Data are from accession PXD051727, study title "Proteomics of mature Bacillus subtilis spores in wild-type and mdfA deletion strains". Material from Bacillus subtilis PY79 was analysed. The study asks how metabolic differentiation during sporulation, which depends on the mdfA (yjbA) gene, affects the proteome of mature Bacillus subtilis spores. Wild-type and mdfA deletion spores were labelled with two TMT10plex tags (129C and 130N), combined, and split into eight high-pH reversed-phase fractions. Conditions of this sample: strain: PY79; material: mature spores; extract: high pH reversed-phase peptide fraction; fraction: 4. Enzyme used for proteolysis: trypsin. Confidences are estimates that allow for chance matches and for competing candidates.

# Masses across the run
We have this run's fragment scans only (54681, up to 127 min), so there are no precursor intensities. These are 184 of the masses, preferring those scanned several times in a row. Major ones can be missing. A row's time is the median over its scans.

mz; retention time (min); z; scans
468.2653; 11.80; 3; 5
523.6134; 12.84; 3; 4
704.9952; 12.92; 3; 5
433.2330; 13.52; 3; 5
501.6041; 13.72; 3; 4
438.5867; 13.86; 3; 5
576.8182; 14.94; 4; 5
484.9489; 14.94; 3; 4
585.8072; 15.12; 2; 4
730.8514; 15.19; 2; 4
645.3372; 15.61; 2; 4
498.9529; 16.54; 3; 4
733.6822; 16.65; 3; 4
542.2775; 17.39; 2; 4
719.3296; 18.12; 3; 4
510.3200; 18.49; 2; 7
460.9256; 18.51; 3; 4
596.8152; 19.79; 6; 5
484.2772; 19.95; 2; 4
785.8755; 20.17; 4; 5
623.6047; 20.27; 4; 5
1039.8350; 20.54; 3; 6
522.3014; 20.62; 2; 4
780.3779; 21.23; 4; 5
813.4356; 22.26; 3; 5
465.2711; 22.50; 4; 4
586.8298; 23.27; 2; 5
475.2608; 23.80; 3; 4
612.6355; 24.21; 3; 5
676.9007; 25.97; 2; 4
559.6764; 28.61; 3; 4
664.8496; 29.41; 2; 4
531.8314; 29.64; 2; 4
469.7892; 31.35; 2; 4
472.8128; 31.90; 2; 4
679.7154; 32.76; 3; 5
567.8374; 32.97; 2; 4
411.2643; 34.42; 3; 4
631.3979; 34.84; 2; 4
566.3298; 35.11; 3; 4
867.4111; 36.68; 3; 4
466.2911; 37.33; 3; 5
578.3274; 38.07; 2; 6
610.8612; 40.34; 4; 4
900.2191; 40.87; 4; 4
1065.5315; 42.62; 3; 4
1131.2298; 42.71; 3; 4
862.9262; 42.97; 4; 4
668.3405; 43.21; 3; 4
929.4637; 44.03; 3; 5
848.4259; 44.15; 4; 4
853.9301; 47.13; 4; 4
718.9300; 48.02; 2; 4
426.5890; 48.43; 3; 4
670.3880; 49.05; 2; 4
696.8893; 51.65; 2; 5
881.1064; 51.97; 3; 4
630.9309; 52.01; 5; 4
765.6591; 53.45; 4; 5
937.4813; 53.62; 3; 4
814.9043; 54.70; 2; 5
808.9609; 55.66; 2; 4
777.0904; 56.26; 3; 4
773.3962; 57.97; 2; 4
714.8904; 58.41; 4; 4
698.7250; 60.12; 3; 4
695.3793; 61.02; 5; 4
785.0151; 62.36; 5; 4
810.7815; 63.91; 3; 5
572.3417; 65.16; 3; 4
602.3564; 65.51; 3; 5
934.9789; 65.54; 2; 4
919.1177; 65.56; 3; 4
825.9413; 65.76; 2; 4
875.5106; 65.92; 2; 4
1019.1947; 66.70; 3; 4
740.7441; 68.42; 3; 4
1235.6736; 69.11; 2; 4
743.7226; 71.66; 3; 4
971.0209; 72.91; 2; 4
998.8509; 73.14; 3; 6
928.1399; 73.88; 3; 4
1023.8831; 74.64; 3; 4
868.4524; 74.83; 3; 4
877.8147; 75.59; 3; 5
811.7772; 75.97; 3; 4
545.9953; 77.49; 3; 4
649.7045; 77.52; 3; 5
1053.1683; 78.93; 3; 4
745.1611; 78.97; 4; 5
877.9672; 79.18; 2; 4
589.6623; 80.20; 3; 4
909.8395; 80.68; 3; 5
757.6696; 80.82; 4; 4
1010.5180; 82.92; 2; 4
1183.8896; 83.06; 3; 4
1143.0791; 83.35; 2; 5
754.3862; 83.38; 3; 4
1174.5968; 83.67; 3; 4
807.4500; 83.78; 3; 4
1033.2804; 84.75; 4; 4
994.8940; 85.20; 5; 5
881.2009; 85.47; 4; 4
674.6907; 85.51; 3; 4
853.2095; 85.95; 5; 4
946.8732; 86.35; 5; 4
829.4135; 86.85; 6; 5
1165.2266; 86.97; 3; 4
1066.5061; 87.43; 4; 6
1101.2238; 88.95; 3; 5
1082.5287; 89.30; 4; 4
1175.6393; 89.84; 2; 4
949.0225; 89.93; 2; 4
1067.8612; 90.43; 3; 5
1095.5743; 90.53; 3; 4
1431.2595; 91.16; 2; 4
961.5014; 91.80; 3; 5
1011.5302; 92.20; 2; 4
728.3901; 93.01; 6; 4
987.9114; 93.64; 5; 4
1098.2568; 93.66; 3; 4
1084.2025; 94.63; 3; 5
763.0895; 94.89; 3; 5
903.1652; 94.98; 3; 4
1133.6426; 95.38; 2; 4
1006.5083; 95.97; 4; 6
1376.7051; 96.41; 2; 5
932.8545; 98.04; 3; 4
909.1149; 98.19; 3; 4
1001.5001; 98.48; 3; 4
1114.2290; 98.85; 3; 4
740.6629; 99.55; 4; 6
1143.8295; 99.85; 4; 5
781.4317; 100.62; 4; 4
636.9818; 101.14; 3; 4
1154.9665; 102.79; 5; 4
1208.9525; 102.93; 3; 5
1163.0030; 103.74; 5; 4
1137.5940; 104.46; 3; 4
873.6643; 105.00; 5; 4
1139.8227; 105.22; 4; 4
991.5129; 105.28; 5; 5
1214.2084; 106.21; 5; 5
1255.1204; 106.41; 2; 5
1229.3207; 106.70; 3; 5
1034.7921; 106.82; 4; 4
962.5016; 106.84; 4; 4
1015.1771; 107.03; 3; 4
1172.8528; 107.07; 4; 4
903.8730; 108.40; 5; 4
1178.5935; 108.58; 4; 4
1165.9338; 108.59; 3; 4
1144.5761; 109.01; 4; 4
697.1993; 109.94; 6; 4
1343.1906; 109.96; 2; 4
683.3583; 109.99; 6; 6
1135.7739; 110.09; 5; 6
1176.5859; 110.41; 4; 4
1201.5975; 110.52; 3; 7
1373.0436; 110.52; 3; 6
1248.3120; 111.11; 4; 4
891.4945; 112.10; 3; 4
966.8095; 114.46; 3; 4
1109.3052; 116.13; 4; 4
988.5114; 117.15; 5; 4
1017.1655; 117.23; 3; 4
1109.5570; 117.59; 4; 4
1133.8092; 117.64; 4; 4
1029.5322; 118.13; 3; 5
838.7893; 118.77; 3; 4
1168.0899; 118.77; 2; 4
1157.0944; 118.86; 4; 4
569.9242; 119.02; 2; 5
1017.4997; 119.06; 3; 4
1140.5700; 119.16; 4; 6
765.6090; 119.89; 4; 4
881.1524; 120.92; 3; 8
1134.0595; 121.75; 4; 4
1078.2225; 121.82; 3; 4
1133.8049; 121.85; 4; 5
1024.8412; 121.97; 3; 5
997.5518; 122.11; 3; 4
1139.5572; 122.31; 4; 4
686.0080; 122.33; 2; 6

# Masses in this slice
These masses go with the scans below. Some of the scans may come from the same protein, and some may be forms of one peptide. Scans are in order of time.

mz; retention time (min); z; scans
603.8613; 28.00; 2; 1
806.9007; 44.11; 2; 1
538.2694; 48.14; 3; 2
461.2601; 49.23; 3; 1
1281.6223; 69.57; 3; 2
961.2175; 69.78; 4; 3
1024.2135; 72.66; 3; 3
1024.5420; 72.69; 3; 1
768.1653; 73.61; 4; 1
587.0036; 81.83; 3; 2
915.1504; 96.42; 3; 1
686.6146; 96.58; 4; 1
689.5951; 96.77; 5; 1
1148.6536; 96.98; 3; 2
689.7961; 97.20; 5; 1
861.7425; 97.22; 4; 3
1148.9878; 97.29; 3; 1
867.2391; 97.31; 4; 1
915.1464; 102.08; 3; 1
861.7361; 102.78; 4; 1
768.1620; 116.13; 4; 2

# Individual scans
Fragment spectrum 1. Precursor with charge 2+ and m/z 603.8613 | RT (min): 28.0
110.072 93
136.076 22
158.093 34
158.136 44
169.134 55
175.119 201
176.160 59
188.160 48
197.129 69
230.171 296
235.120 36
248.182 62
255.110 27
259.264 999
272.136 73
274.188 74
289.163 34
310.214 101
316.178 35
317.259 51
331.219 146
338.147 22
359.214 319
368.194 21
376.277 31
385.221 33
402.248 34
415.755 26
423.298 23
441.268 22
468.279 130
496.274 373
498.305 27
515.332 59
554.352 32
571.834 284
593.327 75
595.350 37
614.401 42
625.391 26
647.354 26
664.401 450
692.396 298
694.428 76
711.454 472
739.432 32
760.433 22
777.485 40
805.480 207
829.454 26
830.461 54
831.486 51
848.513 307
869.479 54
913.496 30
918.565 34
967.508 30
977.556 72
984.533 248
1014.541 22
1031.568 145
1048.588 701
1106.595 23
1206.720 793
Peak annotations: 110.072 (immonium H), 158.093 (y1-NH3), 175.119 (y1), 230.171 (whole tag), 272.136 (y2-NH3), 289.163 (y2), 310.214 (int(PVL)), 331.219 (a1), 359.214 (b1), 385.221 (y3-NH3), 402.248 (y3), 423.298 (int(PVLL)), 468.279 (a2), 496.274 (b2), 498.305 (y4-NH3), 515.332 (y4), 593.327 (b3), 595.350 (precursor-NH3(2+)), 614.401 (y5), 664.401 (a4), 692.396 (b4), 694.428 (y6-NH3), 711.454 (y6), 777.485 (a5), 805.480 (b5), 831.486 (y7-NH3), 848.513 (y7), 918.565 (b6), 1206.720 (precursor)
Candidates:
1) [+229.1629]-EHPVLLNR - very high
Protein: DNA-directed RNA polymerase subunit beta' (rpoC, P37871)

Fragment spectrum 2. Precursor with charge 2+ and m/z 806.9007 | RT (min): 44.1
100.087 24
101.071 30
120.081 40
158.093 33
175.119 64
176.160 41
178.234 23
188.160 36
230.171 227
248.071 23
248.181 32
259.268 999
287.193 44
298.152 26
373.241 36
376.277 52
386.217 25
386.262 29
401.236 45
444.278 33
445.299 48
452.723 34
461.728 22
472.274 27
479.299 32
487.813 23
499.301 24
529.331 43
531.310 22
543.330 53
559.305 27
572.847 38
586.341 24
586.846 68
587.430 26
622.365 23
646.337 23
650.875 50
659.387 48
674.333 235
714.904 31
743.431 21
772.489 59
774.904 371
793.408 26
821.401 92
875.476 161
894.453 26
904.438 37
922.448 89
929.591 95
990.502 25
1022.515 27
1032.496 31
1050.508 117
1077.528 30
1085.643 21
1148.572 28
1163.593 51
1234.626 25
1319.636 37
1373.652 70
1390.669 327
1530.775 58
Peak annotations: 101.071 (immonium Q), 120.081 (immonium F), 158.093 (y1-NH3), 175.119 (y1), 230.171 (whole tag), 287.193 (b1), 373.241 (a2), 386.217 (y4-CH4SO), 401.236 (b2), 444.278 (a3), 461.728 (y8-NH3(2+)), 472.274 (b3), 499.301 (y5-CH4SO), 531.310 (a4), 559.305 (b4), 646.337 (a5), 674.333 (b5), 774.904 (precursor-CH4SO(2+)), 793.408 (a6), 821.401 (b6), 875.476 (y8-CH4SO), 894.453 (a7), 904.438 (b7-H2O), 922.448 (b7), 990.502 (y9-CH4SO), 1022.515 (a8), 1032.496 (b8-H2O), 1050.508 (b8), 1148.572 (y11-CH4SO), 1163.593 (b9), 1234.626 (b10)
Candidates:
1) [+229.1629]-GNASN[+0.9840]FTQLAGM[+15.9949]R - very high
Protein: DNA-directed RNA polymerase subunit beta' (rpoC, P37871)

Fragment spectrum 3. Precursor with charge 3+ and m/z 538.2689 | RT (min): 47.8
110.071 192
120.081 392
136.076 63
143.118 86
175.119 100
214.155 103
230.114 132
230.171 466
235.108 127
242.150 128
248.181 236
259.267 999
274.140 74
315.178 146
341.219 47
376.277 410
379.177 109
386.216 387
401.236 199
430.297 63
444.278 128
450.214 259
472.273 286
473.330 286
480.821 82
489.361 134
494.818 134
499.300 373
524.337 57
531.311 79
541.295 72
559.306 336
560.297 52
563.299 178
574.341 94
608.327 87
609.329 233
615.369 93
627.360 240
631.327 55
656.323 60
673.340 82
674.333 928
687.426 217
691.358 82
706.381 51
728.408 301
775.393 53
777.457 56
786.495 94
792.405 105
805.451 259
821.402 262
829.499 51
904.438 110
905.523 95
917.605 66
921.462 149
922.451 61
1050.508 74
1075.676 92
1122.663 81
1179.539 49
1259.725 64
Same neutral mass as scan 2, at another charge, but 4 min later. Shared peaks include that scan's b2, b3, b4, b5, b6, b7, b8 and y1.
Peak annotations: 120.081 (immonium F), 175.119 (y1), 230.171 (whole tag), 242.150 (int(LAG)), 315.178 (y3-CH4SO), 379.177 (y3), 386.216 (y4-CH4SO), 401.236 (b2), 444.278 (a3), 450.214 (y4), 472.273 (b3), 499.300 (y5-CH4SO), 531.311 (a4), 541.295 (b4-H2O), 559.306 (b4), 563.299 (y5), 627.360 (y6-CH4SO), 656.323 (b5-H2O), 674.333 (b5), 691.358 (y6), 728.408 (y7-CH4SO), 792.405 (y7), 821.402 (b6), 904.438 (b7-H2O), 921.462 (y8-H2O), 922.451 (b7), 1050.508 (b8)
Candidates:
1) [+229.1629]-GNASN[+0.9840]FTQLAGM[+15.9949]R - very high
Protein: DNA-directed RNA polymerase subunit beta' (rpoC, P37871)

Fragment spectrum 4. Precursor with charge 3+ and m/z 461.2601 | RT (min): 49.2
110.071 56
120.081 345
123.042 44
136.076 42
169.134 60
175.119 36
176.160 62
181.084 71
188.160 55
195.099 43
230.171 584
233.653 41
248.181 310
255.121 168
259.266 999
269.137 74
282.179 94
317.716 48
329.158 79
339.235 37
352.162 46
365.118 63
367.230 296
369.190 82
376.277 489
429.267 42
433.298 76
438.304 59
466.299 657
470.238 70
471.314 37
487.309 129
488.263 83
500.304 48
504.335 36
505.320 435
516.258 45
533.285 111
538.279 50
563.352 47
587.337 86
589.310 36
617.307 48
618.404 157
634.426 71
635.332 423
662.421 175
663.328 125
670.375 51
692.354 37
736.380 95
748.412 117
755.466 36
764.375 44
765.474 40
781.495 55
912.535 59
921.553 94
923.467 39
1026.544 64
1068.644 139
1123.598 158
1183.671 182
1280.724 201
Peak annotations: 120.081 (immonium F), 230.171 (whole tag), 369.190 (int(PDR)), 376.277 (y1), 470.238 (b4), 487.309 (y2-H2O), 505.320 (y2), 516.258 (int(PDRF)), 589.310 (a5), 617.307 (b5), 618.404 (y3), 663.328 (int(PDRFF)), 736.380 (a6), 764.375 (b6), 765.474 (y4), 912.535 (y5), 1068.644 (y6), 1183.671 (y7), 1280.724 (y8)
Candidates:
1) TPDRFFLEK[+229.1629] - very high
Protein: DNA-directed RNA polymerase subunit beta' (rpoC, P37871)

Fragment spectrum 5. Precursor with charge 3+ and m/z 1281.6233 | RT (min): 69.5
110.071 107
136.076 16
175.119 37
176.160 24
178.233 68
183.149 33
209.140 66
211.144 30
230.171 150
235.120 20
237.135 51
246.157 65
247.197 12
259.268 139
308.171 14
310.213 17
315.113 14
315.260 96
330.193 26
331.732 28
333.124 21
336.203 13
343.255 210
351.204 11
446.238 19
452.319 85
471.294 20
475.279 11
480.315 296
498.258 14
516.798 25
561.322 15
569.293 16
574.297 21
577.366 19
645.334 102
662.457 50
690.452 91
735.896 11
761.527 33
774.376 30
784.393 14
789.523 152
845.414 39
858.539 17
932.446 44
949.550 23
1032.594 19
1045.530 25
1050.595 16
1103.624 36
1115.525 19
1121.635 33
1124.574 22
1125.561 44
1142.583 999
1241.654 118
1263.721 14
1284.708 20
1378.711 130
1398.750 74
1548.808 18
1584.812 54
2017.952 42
Peak annotations: 110.071 (immonium H), 136.076 (immonium Y), 175.119 (y1), 183.149 (int(PL-CO)), 209.140 (int(VH-CO)), 211.144 (int(PL)), 230.171 (whole tag), 235.120 (int(HP)), 237.135 (int(VH)), 246.157 (y2), 308.171 (int(AVH)), 310.213 (int(PLV)), 315.113 (int(C[+57.0215]TA-H2O)), 315.260 (a1), 333.124 (int(C[+57.0215]TA)), 336.203 (int(VHV)), 343.255 (b1), 446.238 (y4), 452.319 (a2), 475.279 (b6(2+)), 480.315 (b2), 498.258 (int(PLSAE)), 516.798 (b7-H2O(2+)), 561.322 (b8(2+)), 569.293 (int(PLSAEA)), 574.297 (y5), 577.366 (b3), 645.334 (y6), 662.457 (a4), 690.452 (b4), 761.527 (a5), 774.376 (y7), 784.393 (b12-NH3(2+)), 789.523 (b5), 845.414 (y8), 932.446 (y9), 949.550 (b6), 1032.594 (b7-H2O), 1045.530 (y10), 1050.595 (b7), 1103.624 (b8-H2O), 1121.635 (b8), 1124.574 (y11-H2O), 1125.561 (y11-NH3), 1142.583 (y11), 1241.654 (y12), 1284.708 (b9), 1378.711 (y13), 1398.750 (b10), 1548.808 (y15), 1584.812 (b12)
Candidates:
1) [+229.1629]-LHPLVC[+57.0215]TAYNADFDGDQM[+15.9949]AVHVPLSAEAQAEAR as its M+1 isotope - very high
Protein: DNA-directed RNA polymerase subunit beta' (rpoC, P37871)

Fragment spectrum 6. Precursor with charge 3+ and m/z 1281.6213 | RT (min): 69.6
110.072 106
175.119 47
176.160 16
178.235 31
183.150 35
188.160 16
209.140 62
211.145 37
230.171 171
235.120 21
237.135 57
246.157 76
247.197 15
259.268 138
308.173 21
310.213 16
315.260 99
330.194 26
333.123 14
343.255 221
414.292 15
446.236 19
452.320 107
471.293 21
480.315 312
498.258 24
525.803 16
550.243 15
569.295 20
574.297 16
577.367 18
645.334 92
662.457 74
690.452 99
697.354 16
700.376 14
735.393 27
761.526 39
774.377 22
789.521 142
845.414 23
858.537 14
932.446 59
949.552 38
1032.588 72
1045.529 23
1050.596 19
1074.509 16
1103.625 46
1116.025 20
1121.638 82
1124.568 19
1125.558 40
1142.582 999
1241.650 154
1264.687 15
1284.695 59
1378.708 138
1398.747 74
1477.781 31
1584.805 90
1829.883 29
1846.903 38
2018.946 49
Peak annotations: 110.072 (immonium H), 175.119 (y1), 183.150 (int(PL-CO)), 209.140 (int(VH-CO)), 211.145 (int(PL)), 230.171 (whole tag), 235.120 (int(HP)), 237.135 (int(VH)), 246.157 (y2), 308.173 (int(AVH)), 310.213 (int(PLV)), 315.260 (a1), 333.123 (int(C[+57.0215]TA)), 343.255 (b1), 446.236 (y4), 452.320 (a2), 480.315 (b2), 498.258 (int(PLSAE)), 525.803 (b7(2+)), 569.295 (int(PLSAEA)), 574.297 (y5), 577.367 (b3), 645.334 (y6), 662.457 (a4), 690.452 (b4), 735.393 (b11(2+)), 761.526 (a5), 774.377 (y7), 789.521 (b5), 845.414 (y8), 932.446 (y9), 949.552 (b6), 1032.588 (b7-H2O), 1045.529 (y10), 1050.596 (b7), 1103.625 (b8-H2O), 1121.638 (b8), 1124.568 (y11-H2O), 1125.558 (y11-NH3), 1142.582 (y11), 1241.650 (y12), 1284.695 (b9), 1378.708 (y13), 1398.747 (b10), 1477.781 (y14), 1584.805 (b12), 1829.883 (b14-NH3), 1846.903 (b14), 2018.946 (b16)
Candidates:
1) [+229.1629]-LHPLVC[+57.0215]TAYNADFDGDQM[+15.9949]AVHVPLSAEAQAEAR as its M+1 isotope - high
2) [+229.1629]-LHPLVC[+57.0215]TAYNADFDGDQ[+0.9840]M[+15.9949]AVHVPLSAEAQAEAR - very low
Protein: DNA-directed RNA polymerase subunit beta' (rpoC, P37871)

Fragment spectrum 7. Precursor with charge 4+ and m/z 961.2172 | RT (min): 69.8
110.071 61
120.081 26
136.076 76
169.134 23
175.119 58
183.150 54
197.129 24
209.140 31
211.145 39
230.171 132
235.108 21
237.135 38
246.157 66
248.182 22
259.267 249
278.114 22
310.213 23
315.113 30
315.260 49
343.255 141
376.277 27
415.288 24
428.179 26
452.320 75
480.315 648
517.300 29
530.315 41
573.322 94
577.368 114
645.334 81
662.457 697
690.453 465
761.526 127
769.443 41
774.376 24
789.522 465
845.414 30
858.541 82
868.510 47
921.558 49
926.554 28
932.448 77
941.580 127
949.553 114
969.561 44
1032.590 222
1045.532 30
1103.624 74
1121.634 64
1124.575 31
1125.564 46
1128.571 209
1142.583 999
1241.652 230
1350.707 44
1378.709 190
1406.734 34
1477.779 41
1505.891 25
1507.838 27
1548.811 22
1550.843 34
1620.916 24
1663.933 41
Peak annotations: 110.071 (immonium H), 120.081 (immonium F), 136.076 (immonium Y), 169.134 (int(VP-CO)), 175.119 (y1), 183.150 (int(PL-CO)), 197.129 (int(VP)), 209.140 (int(VH-CO)), 211.145 (int(PL)), 230.171 (whole tag), 235.108 (int(AY)), 237.135 (int(VH)), 246.157 (y2), 278.114 (int(YN)), 310.213 (int(PLV)), 315.260 (a1), 343.255 (b1), 452.320 (a2), 480.315 (b2), 577.368 (b3), 645.334 (y6), 662.457 (a4), 690.453 (b4), 761.526 (a5), 774.376 (y7), 789.522 (b5), 845.414 (y8), 921.558 (a6), 932.448 (y9), 949.553 (b6), 1032.590 (b7-H2O), 1045.532 (y10), 1103.624 (b8-H2O), 1121.634 (b8), 1124.575 (y11-H2O), 1125.564 (y11-NH3), 1142.583 (y11), 1241.652 (y12), 1378.709 (y13), 1477.779 (y14), 1548.811 (y15)
Candidates:
1) [+229.1629]-LHPLVC[+57.0215]TAYNADFDGDQM[+15.9949]AVHVPLSAEAQAEAR - very high
Protein: DNA-directed RNA polymerase subunit beta' (rpoC, P37871)

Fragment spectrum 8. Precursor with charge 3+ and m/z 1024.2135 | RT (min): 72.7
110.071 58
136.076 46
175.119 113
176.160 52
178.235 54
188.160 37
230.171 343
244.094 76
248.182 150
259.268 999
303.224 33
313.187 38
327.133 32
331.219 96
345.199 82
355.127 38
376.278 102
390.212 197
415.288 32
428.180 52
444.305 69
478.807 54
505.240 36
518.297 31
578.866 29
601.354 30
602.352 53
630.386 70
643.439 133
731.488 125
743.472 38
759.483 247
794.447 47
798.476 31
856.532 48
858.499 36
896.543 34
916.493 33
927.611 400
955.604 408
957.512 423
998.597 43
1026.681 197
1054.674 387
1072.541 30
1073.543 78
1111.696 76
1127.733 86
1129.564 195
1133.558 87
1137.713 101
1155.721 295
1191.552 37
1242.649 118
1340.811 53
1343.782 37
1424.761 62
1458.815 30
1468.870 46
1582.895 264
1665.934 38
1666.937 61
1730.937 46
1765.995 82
Peak annotations: 136.076 (immonium Y), 175.119 (y1), 230.171 (whole tag), 345.199 (b1), 428.180 (int(PSQD)), 518.297 (y4), 731.488 (a3), 759.483 (b3), 794.447 (y6), 856.532 (b4), 927.611 (a5), 955.604 (b5), 957.512 (y7), 1026.681 (a6), 1054.674 (b6), 1072.541 (y8), 1127.733 (a7), 1129.564 (y9), 1137.713 (b7-H2O), 1155.721 (b7), 1242.649 (y10), 1424.761 (y12-CH4SO), 1582.895 (b11), 1665.934 (b12-CH4SO), 1666.937 (b12-CH4SO iso1)
Candidates:
1) [+229.1629]-DGK[+229.1629]PVVTPSQDM[+15.9949]VLGN[+0.9840]YYLTLER - very high
Protein: DNA-directed RNA polymerase subunit beta' (rpoC, P37871)

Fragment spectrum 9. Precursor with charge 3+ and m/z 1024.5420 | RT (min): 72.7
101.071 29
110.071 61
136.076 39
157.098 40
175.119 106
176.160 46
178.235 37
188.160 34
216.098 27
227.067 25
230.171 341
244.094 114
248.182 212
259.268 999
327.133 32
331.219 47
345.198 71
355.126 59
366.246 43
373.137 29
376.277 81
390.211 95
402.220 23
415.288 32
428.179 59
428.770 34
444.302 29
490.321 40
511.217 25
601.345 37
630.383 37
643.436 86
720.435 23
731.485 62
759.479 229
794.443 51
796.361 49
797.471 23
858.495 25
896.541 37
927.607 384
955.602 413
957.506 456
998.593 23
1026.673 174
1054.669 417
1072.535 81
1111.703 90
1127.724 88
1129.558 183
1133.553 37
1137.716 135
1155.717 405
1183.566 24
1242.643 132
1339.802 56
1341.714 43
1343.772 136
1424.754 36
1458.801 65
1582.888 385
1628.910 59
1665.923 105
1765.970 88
Peak annotations: 101.071 (immonium Q), 136.076 (immonium Y), 175.119 (y1), 216.098 (int(SQ)), 230.171 (whole tag), 244.094 (int(QD)), 327.133 (int(YY)), 345.198 (b1), 402.220 (b2), 415.288 (int(GK[+229.1629])), 428.179 (int(PSQD)), 428.770 (b4(2+)), 731.485 (a3), 759.479 (b3), 794.443 (y6), 927.607 (a5), 955.602 (b5), 957.506 (y7), 1026.673 (a6), 1054.669 (b6), 1072.535 (y8), 1127.724 (a7), 1129.558 (y9), 1137.716 (b7-H2O), 1155.717 (b7), 1242.643 (y10), 1339.802 (b9), 1341.714 (y11), 1424.754 (y12-CH4SO), 1582.888 (b11), 1665.923 (b12-CH4SO)
Candidates:
1) [+229.1629]-DGK[+229.1629]PVVTPSQDM[+15.9949]VLGN[+0.9840]YYLTLER as its M+1 isotope - high
Protein: DNA-directed RNA polymerase subunit beta' (rpoC, P37871)

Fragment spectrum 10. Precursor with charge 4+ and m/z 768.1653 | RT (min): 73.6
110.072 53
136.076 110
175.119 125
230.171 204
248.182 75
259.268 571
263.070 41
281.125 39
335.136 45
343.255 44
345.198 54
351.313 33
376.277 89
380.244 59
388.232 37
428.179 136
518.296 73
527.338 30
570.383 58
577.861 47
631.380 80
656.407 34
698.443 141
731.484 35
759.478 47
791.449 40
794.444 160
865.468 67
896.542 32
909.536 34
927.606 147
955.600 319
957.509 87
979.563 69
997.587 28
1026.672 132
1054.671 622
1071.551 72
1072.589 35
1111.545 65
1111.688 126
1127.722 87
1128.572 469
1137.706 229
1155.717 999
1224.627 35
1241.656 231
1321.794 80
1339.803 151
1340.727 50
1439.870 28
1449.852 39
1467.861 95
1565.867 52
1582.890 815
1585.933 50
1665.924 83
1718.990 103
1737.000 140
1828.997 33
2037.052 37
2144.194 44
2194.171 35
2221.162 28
Against scan 8, the neutral mass is about 0.99 Da lighter. Recurring here: that scan's b5, b6, b7, b11, y1, y4, y6 and y7. Moved by the same mass: that scan's y8 to 1071.551, y9 to 1128.572, y10 to 1241.656.
Peak annotations: 136.076 (immonium Y), 175.119 (y1), 230.171 (whole tag), 263.070 (int(DM[+15.9949])), 335.136 (int(GNY)), 345.198 (b1), 380.244 (b3(2+)), 428.179 (int(PSQD)), 518.296 (y4), 631.380 (y5), 731.484 (a3), 759.478 (b3), 794.444 (y6), 865.468 (b12(2+)), 927.606 (a5), 955.600 (b5), 957.509 (y7), 1026.672 (a6), 1054.671 (b6), 1071.551 (y8), 1111.545 (y9-NH3), 1127.722 (a7), 1128.572 (y9), 1137.706 (b7-H2O), 1155.717 (b7), 1224.627 (y10-NH3), 1241.656 (y10), 1321.794 (b9-H2O), 1339.803 (b9), 1340.727 (y11), 1439.870 (a10), 1449.852 (b10-H2O), 1467.861 (b10), 1565.867 (b11-NH3), 1582.890 (b11), 1665.924 (b12-CH4SO), 1828.997 (b13)
Candidates:
1) [+229.1629]-DGK[+229.1629]PVVTPSQDM[+15.9949]VLGNYYLTLER - very high
Protein: DNA-directed RNA polymerase subunit beta' (rpoC, P37871)

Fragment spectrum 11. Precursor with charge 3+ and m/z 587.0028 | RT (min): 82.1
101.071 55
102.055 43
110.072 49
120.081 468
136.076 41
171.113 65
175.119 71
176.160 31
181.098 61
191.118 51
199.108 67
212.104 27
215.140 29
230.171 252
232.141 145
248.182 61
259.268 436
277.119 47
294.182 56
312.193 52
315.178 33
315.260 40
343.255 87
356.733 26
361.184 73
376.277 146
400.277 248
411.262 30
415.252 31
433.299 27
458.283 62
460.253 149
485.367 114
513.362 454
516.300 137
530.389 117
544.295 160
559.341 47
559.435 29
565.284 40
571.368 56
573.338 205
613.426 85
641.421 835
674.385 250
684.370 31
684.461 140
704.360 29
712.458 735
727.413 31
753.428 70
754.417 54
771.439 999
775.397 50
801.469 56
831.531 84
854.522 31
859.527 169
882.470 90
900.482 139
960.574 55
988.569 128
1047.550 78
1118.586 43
Peak annotations: 101.071 (immonium Q), 102.055 (immonium E), 120.081 (immonium F), 171.113 (int(GI)), 175.119 (y1), 181.098 (y3(2+)), 199.108 (int(PT)), 215.140 (int(TL)), 230.171 (whole tag), 232.141 (y2), 277.119 (int(FE)), 294.182 (int(PTL-H2O)), 312.193 (int(PTL)), 315.260 (a1), 343.255 (b1), 361.184 (y3), 400.277 (b2), 411.262 (int(PTLV)), 460.253 (y4), 485.367 (a3), 513.362 (b3), 573.338 (y5), 613.426 (a4), 641.421 (b4), 674.385 (y6), 684.461 (a5), 712.458 (b5), 753.428 (y7-H2O), 754.417 (y7-NH3), 771.439 (y7), 831.531 (a6), 859.527 (b6), 882.470 (y8-H2O), 900.482 (y8), 960.574 (a7), 988.569 (b7), 1047.550 (y9), 1118.586 (y10)
Candidates:
1) [+229.1629]-LGIQAFEPTLVEGR - very high
Protein: DNA-directed RNA polymerase subunit beta' (rpoC, P37871)

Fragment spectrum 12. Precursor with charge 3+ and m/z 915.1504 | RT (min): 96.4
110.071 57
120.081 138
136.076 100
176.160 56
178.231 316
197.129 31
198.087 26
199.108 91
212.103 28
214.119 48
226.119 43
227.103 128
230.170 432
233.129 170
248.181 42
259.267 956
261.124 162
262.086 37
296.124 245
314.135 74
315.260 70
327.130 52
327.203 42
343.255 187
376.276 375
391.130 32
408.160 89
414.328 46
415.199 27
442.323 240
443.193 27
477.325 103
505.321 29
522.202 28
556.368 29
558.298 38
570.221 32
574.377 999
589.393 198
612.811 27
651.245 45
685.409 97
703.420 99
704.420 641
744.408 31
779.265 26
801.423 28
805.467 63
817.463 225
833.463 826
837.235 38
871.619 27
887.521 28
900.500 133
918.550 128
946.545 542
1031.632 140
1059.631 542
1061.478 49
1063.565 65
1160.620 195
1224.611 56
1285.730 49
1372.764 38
Peak annotations: 120.081 (immonium F), 136.076 (immonium Y), 199.108 (int(PT)), 227.103 (int(PE)), 230.170 (whole tag), 233.129 (int(PY-CO)), 261.124 (int(PY)), 262.086 (int(M[+15.9949]N)), 296.124 (int(PES-H2O)), 314.135 (int(PES)), 315.260 (a1), 343.255 (b1), 376.276 (y1), 391.130 (int(M[+15.9949]NE)), 408.160 (int(PYM[+15.9949])), 414.328 (a2), 442.323 (b2), 477.325 (y2), 522.202 (int(PYM[+15.9949]N)), 556.368 (y3-H2O), 574.377 (y3), 589.393 (b3), 612.811 (y8(2+)), 651.245 (int(PYM[+15.9949]NE)), 685.409 (y4-H2O), 703.420 (y4), 704.420 (b4), 805.467 (a5), 817.463 (y5), 833.463 (b5), 900.500 (y6-CH4SO), 918.550 (a6), 946.545 (b6), 1031.632 (a7), 1059.631 (b7), 1063.565 (y7-CH4SO), 1160.620 (y8-CH4SO), 1224.611 (y8), 1285.730 (b9), 1372.764 (b10)
Candidates:
1) [+229.1629]-LVFN[+0.9840]EILPESFPYM[+15.9949]NEPTK[+229.1629] - very high
Protein: DNA-directed RNA polymerase subunit beta' (rpoC, P37871)

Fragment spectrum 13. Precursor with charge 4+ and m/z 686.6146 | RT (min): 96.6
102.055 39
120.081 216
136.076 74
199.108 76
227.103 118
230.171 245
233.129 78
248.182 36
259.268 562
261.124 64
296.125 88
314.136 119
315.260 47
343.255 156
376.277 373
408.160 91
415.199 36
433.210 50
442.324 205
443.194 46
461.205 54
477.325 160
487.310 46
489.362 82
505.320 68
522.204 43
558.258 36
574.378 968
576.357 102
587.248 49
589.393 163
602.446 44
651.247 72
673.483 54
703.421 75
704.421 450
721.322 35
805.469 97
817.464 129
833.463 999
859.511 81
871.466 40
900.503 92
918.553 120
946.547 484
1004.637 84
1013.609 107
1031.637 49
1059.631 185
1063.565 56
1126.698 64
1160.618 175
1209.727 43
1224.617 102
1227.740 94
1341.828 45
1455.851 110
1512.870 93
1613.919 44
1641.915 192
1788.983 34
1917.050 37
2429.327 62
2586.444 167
The same neutral mass as scan 12, in a different charge state and at about the same time. The peaks in common include that scan's b6, b7, y1, y2, y3, y4, y5 and y8.
Peak annotations: 102.055 (immonium E), 120.081 (immonium F), 136.076 (immonium Y), 199.108 (int(PT)), 227.103 (int(PE)), 230.171 (whole tag), 233.129 (int(PY-CO)), 261.124 (int(PY)), 296.125 (int(PES-H2O)), 314.136 (int(PES)), 315.260 (a1), 343.255 (b1), 376.277 (y1), 408.160 (int(PYM[+15.9949])), 442.324 (b2), 461.205 (int(PESF)), 477.325 (y2), 522.204 (int(PYM[+15.9949]N)), 558.258 (int(PESFP)), 574.378 (y3), 589.393 (b3), 651.247 (int(PYM[+15.9949]NE)), 703.421 (y4), 704.421 (b4), 721.322 (int(PESFPY)), 805.469 (a5), 817.464 (y5), 833.463 (b5), 900.503 (y6-CH4SO), 918.553 (a6), 946.547 (b6), 1031.637 (a7), 1059.631 (b7), 1063.565 (y7-CH4SO), 1160.618 (y8-CH4SO), 1224.617 (y8)
Candidates:
1) [+229.1629]-LVFN[+0.9840]EILPESFPYM[+15.9949]NEPTK[+229.1629] - very high
Protein: DNA-directed RNA polymerase subunit beta' (rpoC, P37871)

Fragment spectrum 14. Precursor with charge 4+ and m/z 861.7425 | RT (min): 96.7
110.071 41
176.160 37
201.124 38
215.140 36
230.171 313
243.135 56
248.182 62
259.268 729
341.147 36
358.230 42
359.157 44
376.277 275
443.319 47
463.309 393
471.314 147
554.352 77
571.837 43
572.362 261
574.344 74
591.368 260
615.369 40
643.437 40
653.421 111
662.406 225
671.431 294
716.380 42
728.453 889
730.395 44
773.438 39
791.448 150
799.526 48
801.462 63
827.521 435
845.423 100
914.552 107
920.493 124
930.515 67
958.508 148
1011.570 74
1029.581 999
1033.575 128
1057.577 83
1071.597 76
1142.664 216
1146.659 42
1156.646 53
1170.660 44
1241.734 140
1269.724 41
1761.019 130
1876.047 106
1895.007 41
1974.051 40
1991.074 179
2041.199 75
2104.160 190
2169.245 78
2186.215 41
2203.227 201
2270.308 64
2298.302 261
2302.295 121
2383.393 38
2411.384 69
Peak annotations: 201.124 (int(TV)), 215.140 (int(IT)), 230.171 (whole tag), 243.135 (int(EI)), 358.230 (b2), 359.157 (int(GVSD)), 376.277 (y1), 443.319 (a3), 463.309 (y2), 471.314 (b3), 554.352 (b4-H2O), 572.362 (b4), 574.344 (y3-NH3), 591.368 (y3), 615.369 (int(K[+229.1629]QE)), 643.437 (a5), 653.421 (b5-H2O), 662.406 (y4), 671.431 (b5), 716.380 (int(DDK[+229.1629]Q)), 728.453 (b6), 730.395 (int(DK[+229.1629]QE)), 773.438 (y5-H2O), 791.448 (y5), 799.526 (a7), 827.521 (b7), 914.552 (b8), 920.493 (y6), 1011.570 (b9-H2O), 1029.581 (b9), 1033.575 (y7), 1142.664 (b10), 1146.659 (y8), 1241.734 (b11), 1761.019 (y11), 1876.047 (y12), 1974.051 (y13-NH3), 1991.074 (y13), 2041.199 (b16), 2104.160 (y14), 2169.245 (b17), 2186.215 (y15-NH3), 2203.227 (y15), 2270.308 (a18), 2298.302 (b18), 2302.295 (y16), 2383.393 (a19), 2411.384 (b19)
Candidates:
1) [+229.1629]-AGITVGVSDIVVLDDK[+229.1629]QEILEEAQSK[+229.1629] - very high
Protein: DNA-directed RNA polymerase subunit beta' (rpoC, P37871)

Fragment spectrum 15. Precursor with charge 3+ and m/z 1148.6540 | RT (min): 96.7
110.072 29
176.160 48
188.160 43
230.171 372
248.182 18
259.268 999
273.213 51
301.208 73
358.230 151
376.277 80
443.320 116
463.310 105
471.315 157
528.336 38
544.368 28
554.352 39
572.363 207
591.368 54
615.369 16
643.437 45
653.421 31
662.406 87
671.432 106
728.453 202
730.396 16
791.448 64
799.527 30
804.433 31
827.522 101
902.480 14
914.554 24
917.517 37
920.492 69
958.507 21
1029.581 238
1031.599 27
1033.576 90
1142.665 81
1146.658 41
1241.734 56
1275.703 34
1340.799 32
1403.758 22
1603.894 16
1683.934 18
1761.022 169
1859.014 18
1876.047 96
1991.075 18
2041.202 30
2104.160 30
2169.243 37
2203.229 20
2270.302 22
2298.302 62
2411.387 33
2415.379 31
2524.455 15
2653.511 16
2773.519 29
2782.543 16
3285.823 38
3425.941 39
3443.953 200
Same neutral mass as scan 14, in a different charge state and at about the same time. The peaks in common include scan 14's y6, y7, y8, y11, y12, y13, y14 and y15.
Peak annotations: 230.171 (whole tag), 273.213 (a1), 301.208 (b1), 358.230 (b2), 376.277 (y1), 443.320 (a3), 463.310 (y2), 471.315 (b3), 544.368 (a4), 554.352 (b4-H2O), 572.363 (b4), 591.368 (y3), 615.369 (int(K[+229.1629]QE)), 643.437 (a5), 653.421 (b5-H2O), 662.406 (y4), 671.432 (b5), 728.453 (b6), 730.396 (int(DK[+229.1629]QE)), 791.448 (y5), 799.527 (a7), 827.522 (b7), 902.480 (y6-H2O), 914.554 (b8), 920.492 (y6), 1029.581 (b9), 1033.576 (y7), 1142.665 (b10), 1146.658 (y8), 1241.734 (b11), 1275.703 (y9), 1340.799 (b12), 1403.758 (y10), 1683.934 (b15), 1761.022 (y11), 1859.014 (y12-NH3), 1876.047 (y12), 1991.075 (y13), 2041.202 (b16), 2104.160 (y14), 2169.243 (b17), 2203.229 (y15), 2270.302 (a18), 2298.302 (b18), 2411.387 (b19), 2415.379 (y17), 2524.455 (b20), 2653.511 (b21), 2773.519 (y21), 2782.543 (b22), 3443.953 (precursor)
Candidates:
1) [+229.1629]-AGITVGVSDIVVLDDK[+229.1629]QEILEEAQSK[+229.1629] - very high
Protein: DNA-directed RNA polymerase subunit beta' (rpoC, P37871)

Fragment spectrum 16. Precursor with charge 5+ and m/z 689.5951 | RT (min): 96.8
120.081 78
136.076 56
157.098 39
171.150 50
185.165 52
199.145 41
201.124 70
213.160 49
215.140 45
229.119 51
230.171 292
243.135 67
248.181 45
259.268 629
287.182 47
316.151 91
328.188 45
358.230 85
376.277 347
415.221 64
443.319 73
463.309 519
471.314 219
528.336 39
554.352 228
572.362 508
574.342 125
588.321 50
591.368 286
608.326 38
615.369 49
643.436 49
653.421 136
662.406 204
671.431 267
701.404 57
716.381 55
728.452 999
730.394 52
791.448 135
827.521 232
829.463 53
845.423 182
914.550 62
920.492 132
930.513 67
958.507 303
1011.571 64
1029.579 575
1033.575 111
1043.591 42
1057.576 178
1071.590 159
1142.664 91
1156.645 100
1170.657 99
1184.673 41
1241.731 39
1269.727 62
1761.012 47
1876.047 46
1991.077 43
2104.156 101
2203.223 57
Same neutral mass as scan 15, at another charge and at about the same time. The peaks in common include scan 15's y5, y6, y7, y11, y12, y13, y14 and y15.
Peak annotations: 157.098 (int(VG)), 171.150 (int(VV-CO)), 185.165 (int(IV-CO)), 199.145 (int(VV)), 201.124 (int(TV)), 213.160 (int(IV)), 215.140 (int(IT)), 229.119 (int(DI)), 230.171 (whole tag), 243.135 (int(EI)), 287.182 (y3-H2O(2+)), 316.151 (int(SDI)), 328.188 (int(DIV)), 358.230 (b2), 376.277 (y1), 415.221 (int(VSDI)), 443.319 (a3), 463.309 (y2), 471.314 (b3), 554.352 (b4-H2O), 572.362 (b4), 574.342 (y3-NH3), 588.321 (int(DDK[+229.1629])), 591.368 (y3), 615.369 (int(K[+229.1629]QE)), 643.436 (a5), 653.421 (b5-H2O), 662.406 (y4), 671.431 (b5), 701.404 (int(LDDK[+229.1629])), 716.381 (int(DDK[+229.1629]Q)), 728.452 (b6), 730.394 (int(DK[+229.1629]QE)), 791.448 (y5), 827.521 (b7), 914.550 (b8), 920.492 (y6), 1011.571 (b9-H2O), 1029.579 (b9), 1033.575 (y7), 1142.664 (b10), 1241.731 (b11), 1761.012 (y11), 1876.047 (y12), 1991.077 (y13), 2104.156 (y14), 2203.223 (y15)
Candidates:
1) [+229.1629]-AGITVGVSDIVVLDDK[+229.1629]QEILEEAQSK[+229.1629] - very high
Protein: DNA-directed RNA polymerase subunit beta' (rpoC, P37871)

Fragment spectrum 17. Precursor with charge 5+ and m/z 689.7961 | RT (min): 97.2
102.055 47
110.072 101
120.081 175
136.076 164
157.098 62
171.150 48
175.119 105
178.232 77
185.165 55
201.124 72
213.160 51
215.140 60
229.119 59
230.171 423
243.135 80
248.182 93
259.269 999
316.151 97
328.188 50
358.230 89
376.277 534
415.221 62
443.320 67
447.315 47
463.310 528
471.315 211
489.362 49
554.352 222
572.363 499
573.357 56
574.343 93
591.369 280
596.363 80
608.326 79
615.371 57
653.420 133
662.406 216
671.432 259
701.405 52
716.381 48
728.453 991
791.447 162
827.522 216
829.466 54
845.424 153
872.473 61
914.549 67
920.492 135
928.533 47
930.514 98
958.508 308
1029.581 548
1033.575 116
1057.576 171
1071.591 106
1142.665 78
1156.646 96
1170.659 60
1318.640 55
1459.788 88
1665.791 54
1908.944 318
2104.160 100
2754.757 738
Peak annotations: 102.055 (immonium E), 157.098 (int(VG)), 185.165 (int(IV-CO)), 201.124 (int(TV)), 213.160 (int(IV)), 215.140 (int(IT)), 229.119 (int(DI)), 230.171 (whole tag), 243.135 (int(EI)), 316.151 (int(SDI)), 328.188 (int(DIV)), 358.230 (b2), 376.277 (y1), 415.221 (int(VSDI)), 443.320 (a3), 463.310 (y2), 471.315 (b3), 554.352 (b4-H2O), 572.363 (b4), 573.357 (y3-H2O), 574.343 (y3-NH3), 591.369 (y3), 615.371 (int(K[+229.1629]QE)), 653.420 (b5-H2O), 662.406 (y4), 671.432 (b5), 701.405 (int(LDDK[+229.1629])), 716.381 (int(DDK[+229.1629]Q)), 728.453 (b6), 791.447 (y5), 827.522 (b7), 914.549 (b8), 920.492 (y6), 1029.581 (b9), 1033.575 (y7), 1142.665 (b10), 2104.160 (y14)
Candidates:
1) [+229.1629]-AGITVGVSDIVVLDDK[+229.1629]QEILEEAQSK[+229.1629] as its M+1 isotope - very high
Protein: DNA-directed RNA polymerase subunit beta' (rpoC, P37871)

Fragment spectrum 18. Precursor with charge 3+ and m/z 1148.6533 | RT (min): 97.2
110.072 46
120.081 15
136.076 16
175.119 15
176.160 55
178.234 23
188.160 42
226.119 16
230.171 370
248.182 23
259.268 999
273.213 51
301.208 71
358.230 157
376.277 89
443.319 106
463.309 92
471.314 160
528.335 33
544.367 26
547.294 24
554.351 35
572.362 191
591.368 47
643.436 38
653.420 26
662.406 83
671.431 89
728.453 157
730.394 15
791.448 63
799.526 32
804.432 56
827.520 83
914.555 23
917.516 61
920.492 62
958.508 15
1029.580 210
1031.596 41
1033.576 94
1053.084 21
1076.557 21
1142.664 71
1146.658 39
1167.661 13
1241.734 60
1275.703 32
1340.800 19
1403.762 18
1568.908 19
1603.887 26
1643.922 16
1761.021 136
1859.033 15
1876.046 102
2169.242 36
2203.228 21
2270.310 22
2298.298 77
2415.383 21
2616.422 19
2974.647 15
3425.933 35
Same neutral mass as scan 16, at another charge and at about the same time. The peaks in common include that scan's y3, y4, y5, y6, y7, y11, y12 and y15.
Peak annotations: 230.171 (whole tag), 273.213 (a1), 301.208 (b1), 358.230 (b2), 376.277 (y1), 443.319 (a3), 463.309 (y2), 471.314 (b3), 544.367 (a4), 554.351 (b4-H2O), 572.362 (b4), 591.368 (y3), 643.436 (a5), 653.420 (b5-H2O), 662.406 (y4), 671.431 (b5), 728.453 (b6), 730.394 (int(DK[+229.1629]QE)), 791.448 (y5), 799.526 (a7), 827.520 (b7), 914.555 (b8), 920.492 (y6), 1029.580 (b9), 1033.576 (y7), 1142.664 (b10), 1146.658 (y8), 1241.734 (b11), 1275.703 (y9), 1340.800 (b12), 1403.762 (y10), 1568.908 (b14), 1761.021 (y11), 1859.033 (y12-NH3), 1876.046 (y12), 2169.242 (b17), 2203.228 (y15), 2270.310 (a18), 2298.298 (b18), 2415.383 (y17)
Candidates:
1) [+229.1629]-AGITVGVSDIVVLDDK[+229.1629]QEILEEAQSK[+229.1629] - very high
Protein: DNA-directed RNA polymerase subunit beta' (rpoC, P37871)

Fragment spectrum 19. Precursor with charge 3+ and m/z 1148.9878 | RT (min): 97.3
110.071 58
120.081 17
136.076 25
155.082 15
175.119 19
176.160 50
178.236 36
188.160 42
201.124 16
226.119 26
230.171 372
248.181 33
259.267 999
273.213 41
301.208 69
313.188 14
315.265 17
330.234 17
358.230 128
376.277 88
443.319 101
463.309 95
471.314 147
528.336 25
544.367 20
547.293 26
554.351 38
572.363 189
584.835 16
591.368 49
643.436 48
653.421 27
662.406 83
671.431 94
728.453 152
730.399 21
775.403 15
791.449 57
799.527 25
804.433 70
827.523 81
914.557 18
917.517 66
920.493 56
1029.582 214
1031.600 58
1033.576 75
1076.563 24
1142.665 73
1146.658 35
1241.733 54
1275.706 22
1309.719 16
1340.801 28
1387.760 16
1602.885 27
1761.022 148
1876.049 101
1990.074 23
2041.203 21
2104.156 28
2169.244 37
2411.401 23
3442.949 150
Peak annotations: 201.124 (int(TV)), 230.171 (whole tag), 273.213 (a1), 301.208 (b1), 330.234 (a2), 358.230 (b2), 376.277 (y1), 443.319 (a3), 463.309 (y2), 471.314 (b3), 544.367 (a4), 554.351 (b4-H2O), 572.363 (b4), 591.368 (y3), 643.436 (a5), 653.421 (b5-H2O), 662.406 (y4), 671.431 (b5), 728.453 (b6), 730.399 (int(DK[+229.1629]QE)), 791.449 (y5), 799.527 (a7), 827.523 (b7), 914.557 (b8), 920.493 (y6), 1029.582 (b9), 1033.576 (y7), 1142.665 (b10), 1146.658 (y8), 1241.733 (b11), 1275.706 (y9), 1340.801 (b12), 1761.022 (y11), 1876.049 (y12), 2041.203 (b16), 2104.156 (y14), 2169.244 (b17), 2411.401 (b19)
Candidates:
1) [+229.1629]-AGITVGVSDIVVLDDK[+229.1629]QEILEEAQSK[+229.1629] as its M+1 isotope - high
Protein: DNA-directed RNA polymerase subunit beta' (rpoC, P37871)

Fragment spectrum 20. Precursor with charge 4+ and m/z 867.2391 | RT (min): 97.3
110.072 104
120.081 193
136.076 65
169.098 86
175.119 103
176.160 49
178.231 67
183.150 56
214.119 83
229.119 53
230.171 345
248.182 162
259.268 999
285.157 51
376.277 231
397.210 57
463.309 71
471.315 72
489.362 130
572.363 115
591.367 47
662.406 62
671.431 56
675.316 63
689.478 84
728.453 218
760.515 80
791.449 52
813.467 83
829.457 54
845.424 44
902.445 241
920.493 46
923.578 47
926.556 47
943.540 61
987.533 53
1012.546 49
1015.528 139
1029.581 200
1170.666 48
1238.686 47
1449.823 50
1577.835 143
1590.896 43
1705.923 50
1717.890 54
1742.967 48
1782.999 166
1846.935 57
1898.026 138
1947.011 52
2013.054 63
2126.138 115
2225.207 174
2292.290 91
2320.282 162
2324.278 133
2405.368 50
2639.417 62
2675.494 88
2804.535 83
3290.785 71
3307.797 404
Compared with scan 14, this peptide measures about 21.99 Da heavier. The peaks in common include that scan's b6, b9, y1, y2, y3, y4, y5 and y6. Moved by the same mass: scan 14's b18 to 2320.282, y11 to 1782.999, y12 to 1898.026, y13 to 2013.054, y14 to 2126.138.
Peak annotations: 230.171 (whole tag), 376.277 (y1), 463.309 (y2), 471.315 (b3), 572.363 (b4), 591.367 (y3), 662.406 (y4), 671.431 (b5), 728.453 (b6), 791.449 (y5), 920.493 (y6), 1029.581 (b9), 1782.999 (y11), 1898.026 (y12), 2013.054 (y13), 2126.138 (y14), 2225.207 (y15), 2292.290 (a18), 2320.282 (b18), 2324.278 (y16), 2639.417 (y19), 2675.494 (b21), 2804.535 (b22)
Candidates:
1) [+229.1629]-AGITVGVSDIVVLDDK[+229.1629]QEILEEAQSK[+229.1629] + a sodium ion in place of a proton (+21.982 Da) (site open) - high
Protein: DNA-directed RNA polymerase subunit beta' (rpoC, P37871)

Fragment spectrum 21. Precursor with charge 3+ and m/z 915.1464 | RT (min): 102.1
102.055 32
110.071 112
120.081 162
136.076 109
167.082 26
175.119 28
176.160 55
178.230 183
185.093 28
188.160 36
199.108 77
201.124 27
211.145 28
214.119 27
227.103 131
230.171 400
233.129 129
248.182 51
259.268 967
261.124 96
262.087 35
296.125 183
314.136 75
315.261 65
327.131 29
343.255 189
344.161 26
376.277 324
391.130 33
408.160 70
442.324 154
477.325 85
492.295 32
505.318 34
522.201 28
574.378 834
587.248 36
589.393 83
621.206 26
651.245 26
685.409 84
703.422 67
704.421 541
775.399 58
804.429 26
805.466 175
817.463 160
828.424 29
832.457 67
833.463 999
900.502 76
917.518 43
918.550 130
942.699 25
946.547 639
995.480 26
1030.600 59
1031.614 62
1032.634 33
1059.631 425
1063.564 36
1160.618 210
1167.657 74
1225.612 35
Same neutral mass as scan 13, at another charge, but 5 min later. The peaks in common include that scan's b5, b6, b7, y1, y2, y3, y4 and y5.
Peak annotations: 102.055 (immonium E), 120.081 (immonium F), 136.076 (immonium Y), 199.108 (int(PT)), 211.145 (int(LP)), 227.103 (int(PE)), 230.171 (whole tag), 233.129 (int(PY-CO)), 261.124 (int(PY)), 262.087 (int(M[+15.9949]N)), 296.125 (int(PES-H2O)), 314.136 (int(PES)), 315.261 (a1), 343.255 (b1), 376.277 (y1), 391.130 (int(M[+15.9949]NE)), 408.160 (int(PYM[+15.9949])), 442.324 (b2), 477.325 (y2), 522.201 (int(PYM[+15.9949]N)), 574.378 (y3), 589.393 (b3), 651.245 (int(PYM[+15.9949]NE)), 685.409 (y4-H2O), 703.422 (y4), 704.421 (b4), 805.466 (a5), 817.463 (y5), 833.463 (b5), 900.502 (y6-CH4SO), 918.550 (a6), 946.547 (b6), 1059.631 (b7), 1063.564 (y7-CH4SO), 1160.618 (y8-CH4SO)
Candidates:
1) [+229.1629]-LVFN[+0.9840]EILPESFPYM[+15.9949]NEPTK[+229.1629] - very high
Protein: DNA-directed RNA polymerase subunit beta' (rpoC, P37871)

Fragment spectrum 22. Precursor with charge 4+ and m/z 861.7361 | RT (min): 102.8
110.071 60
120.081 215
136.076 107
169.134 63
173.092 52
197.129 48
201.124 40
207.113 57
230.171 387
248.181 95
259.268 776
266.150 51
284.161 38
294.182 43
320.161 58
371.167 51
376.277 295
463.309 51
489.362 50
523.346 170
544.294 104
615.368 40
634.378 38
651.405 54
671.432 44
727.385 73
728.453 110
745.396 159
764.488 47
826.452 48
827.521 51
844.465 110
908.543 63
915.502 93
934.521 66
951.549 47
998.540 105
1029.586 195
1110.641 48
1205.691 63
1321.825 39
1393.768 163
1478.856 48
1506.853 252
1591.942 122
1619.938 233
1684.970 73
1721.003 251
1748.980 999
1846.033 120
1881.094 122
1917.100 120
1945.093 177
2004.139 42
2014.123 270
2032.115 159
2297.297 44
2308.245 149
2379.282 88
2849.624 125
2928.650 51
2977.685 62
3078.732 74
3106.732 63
Same neutral mass as scan 18, in a different charge state, but 6 min later. The peaks in common include that scan's b5, b6, b7, b9, y1 and y2.
Peak annotations: 230.171 (whole tag), 376.277 (y1), 463.309 (y2), 671.432 (b5), 728.453 (b6), 827.521 (b7), 1029.586 (b9)
Candidates:
1) [+229.1629]-AGITVGVSDIVVLDDK[+229.1629]QEILEEAQSK[+229.1629] - low
Protein: DNA-directed RNA polymerase subunit beta' (rpoC, P37871), if the peptide is right

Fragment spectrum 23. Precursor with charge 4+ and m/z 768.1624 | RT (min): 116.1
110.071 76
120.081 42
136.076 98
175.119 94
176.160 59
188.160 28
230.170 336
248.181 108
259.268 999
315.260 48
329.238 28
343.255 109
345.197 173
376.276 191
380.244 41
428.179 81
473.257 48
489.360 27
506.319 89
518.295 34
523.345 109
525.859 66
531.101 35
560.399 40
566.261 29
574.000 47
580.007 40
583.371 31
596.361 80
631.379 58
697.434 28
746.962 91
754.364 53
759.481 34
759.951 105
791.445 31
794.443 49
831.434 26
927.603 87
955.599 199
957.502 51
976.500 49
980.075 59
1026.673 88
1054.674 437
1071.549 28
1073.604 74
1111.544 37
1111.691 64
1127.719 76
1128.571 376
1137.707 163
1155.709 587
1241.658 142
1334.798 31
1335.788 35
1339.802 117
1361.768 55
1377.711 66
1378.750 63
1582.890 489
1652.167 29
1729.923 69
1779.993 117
Same precursor as scan 10, but 43 min later. Recurring here: that scan's y1, y4, y5, y6, y7, y8, y9 and y10.
Peak annotations: 136.076 (immonium Y), 175.119 (y1), 230.170 (whole tag), 345.197 (b1), 380.244 (b3(2+)), 428.179 (int(PSQD)), 518.295 (y4), 631.379 (y5), 759.481 (b3), 794.443 (y6), 927.603 (a5), 955.599 (b5), 957.502 (y7), 1026.673 (a6), 1054.674 (b6), 1071.549 (y8), 1111.544 (y9-NH3), 1127.719 (a7), 1128.571 (y9), 1137.707 (b7-H2O), 1155.709 (b7), 1241.658 (y10), 1339.802 (b9), 1582.890 (b11), 1729.923 (b12)
Candidates:
1) [+229.1629]-DGK[+229.1629]PVVTPSQDM[+15.9949]VLGNYYLTLER - very high
Protein: DNA-directed RNA polymerase subunit beta' (rpoC, P37871)

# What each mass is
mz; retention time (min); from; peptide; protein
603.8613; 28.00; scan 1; [+229.1629]-EHPVLLNR; rpoC
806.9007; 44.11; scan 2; [+229.1629]-GNASN[+0.9840]FTQLAGM[+15.9949]R; rpoC
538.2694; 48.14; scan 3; [+229.1629]-GNASN[+0.9840]FTQLAGM[+15.9949]R; rpoC
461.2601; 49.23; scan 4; TPDRFFLEK[+229.1629]; rpoC
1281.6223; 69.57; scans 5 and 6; [+229.1629]-LHPLVC[+57.0215]TAYNADFDGDQM[+15.9949]AVHVPLSAEAQAEAR as its M+1 isotope; rpoC
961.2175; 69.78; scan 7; [+229.1629]-LHPLVC[+57.0215]TAYNADFDGDQM[+15.9949]AVHVPLSAEAQAEAR; rpoC
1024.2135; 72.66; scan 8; [+229.1629]-DGK[+229.1629]PVVTPSQDM[+15.9949]VLGN[+0.9840]YYLTLER; rpoC
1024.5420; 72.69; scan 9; [+229.1629]-DGK[+229.1629]PVVTPSQDM[+15.9949]VLGN[+0.9840]YYLTLER as its M+1 isotope; rpoC
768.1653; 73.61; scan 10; [+229.1629]-DGK[+229.1629]PVVTPSQDM[+15.9949]VLGNYYLTLER; rpoC
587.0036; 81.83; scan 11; [+229.1629]-LGIQAFEPTLVEGR; rpoC
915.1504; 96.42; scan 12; [+229.1629]-LVFN[+0.9840]EILPESFPYM[+15.9949]NEPTK[+229.1629]; rpoC
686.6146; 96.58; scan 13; [+229.1629]-LVFN[+0.9840]EILPESFPYM[+15.9949]NEPTK[+229.1629]; rpoC
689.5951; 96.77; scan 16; [+229.1629]-AGITVGVSDIVVLDDK[+229.1629]QEILEEAQSK[+229.1629]; rpoC
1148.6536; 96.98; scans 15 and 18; [+229.1629]-AGITVGVSDIVVLDDK[+229.1629]QEILEEAQSK[+229.1629]; rpoC
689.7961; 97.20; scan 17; [+229.1629]-AGITVGVSDIVVLDDK[+229.1629]QEILEEAQSK[+229.1629] as its M+1 isotope; rpoC
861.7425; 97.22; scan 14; [+229.1629]-AGITVGVSDIVVLDDK[+229.1629]QEILEEAQSK[+229.1629]; rpoC
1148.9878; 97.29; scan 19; [+229.1629]-AGITVGVSDIVVLDDK[+229.1629]QEILEEAQSK[+229.1629] as its M+1 isotope; rpoC
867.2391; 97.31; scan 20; [+229.1629]-AGITVGVSDIVVLDDK[+229.1629]QEILEEAQSK[+229.1629] with a sodium ion in place of a proton (+21.982 Da); the site is not settled; rpoC
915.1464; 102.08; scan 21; [+229.1629]-LVFN[+0.9840]EILPESFPYM[+15.9949]NEPTK[+229.1629]; rpoC
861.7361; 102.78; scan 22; [+229.1629]-AGITVGVSDIVVLDDK[+229.1629]QEILEEAQSK[+229.1629] (uncertain); rpoC, if the peptide is right
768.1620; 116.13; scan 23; [+229.1629]-DGK[+229.1629]PVVTPSQDM[+15.9949]VLGNYYLTLER; rpoC

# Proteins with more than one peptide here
- Scans 1, 2, 3, 4, 5, 6, 7, 8, 9, 10, 11, 12, 13, 14, 15, 16, 17, 18, 19, 20, 21 and 23: 8 peptides of DNA-directed RNA polymerase subunit beta' (rpoC, P37871). These scans cover residues 407-414, 421-434, 438-470, 484-506, 565-583, 590-598, 654-679 and 736-748 of its 1199 residues. Scan 22 may belong here too.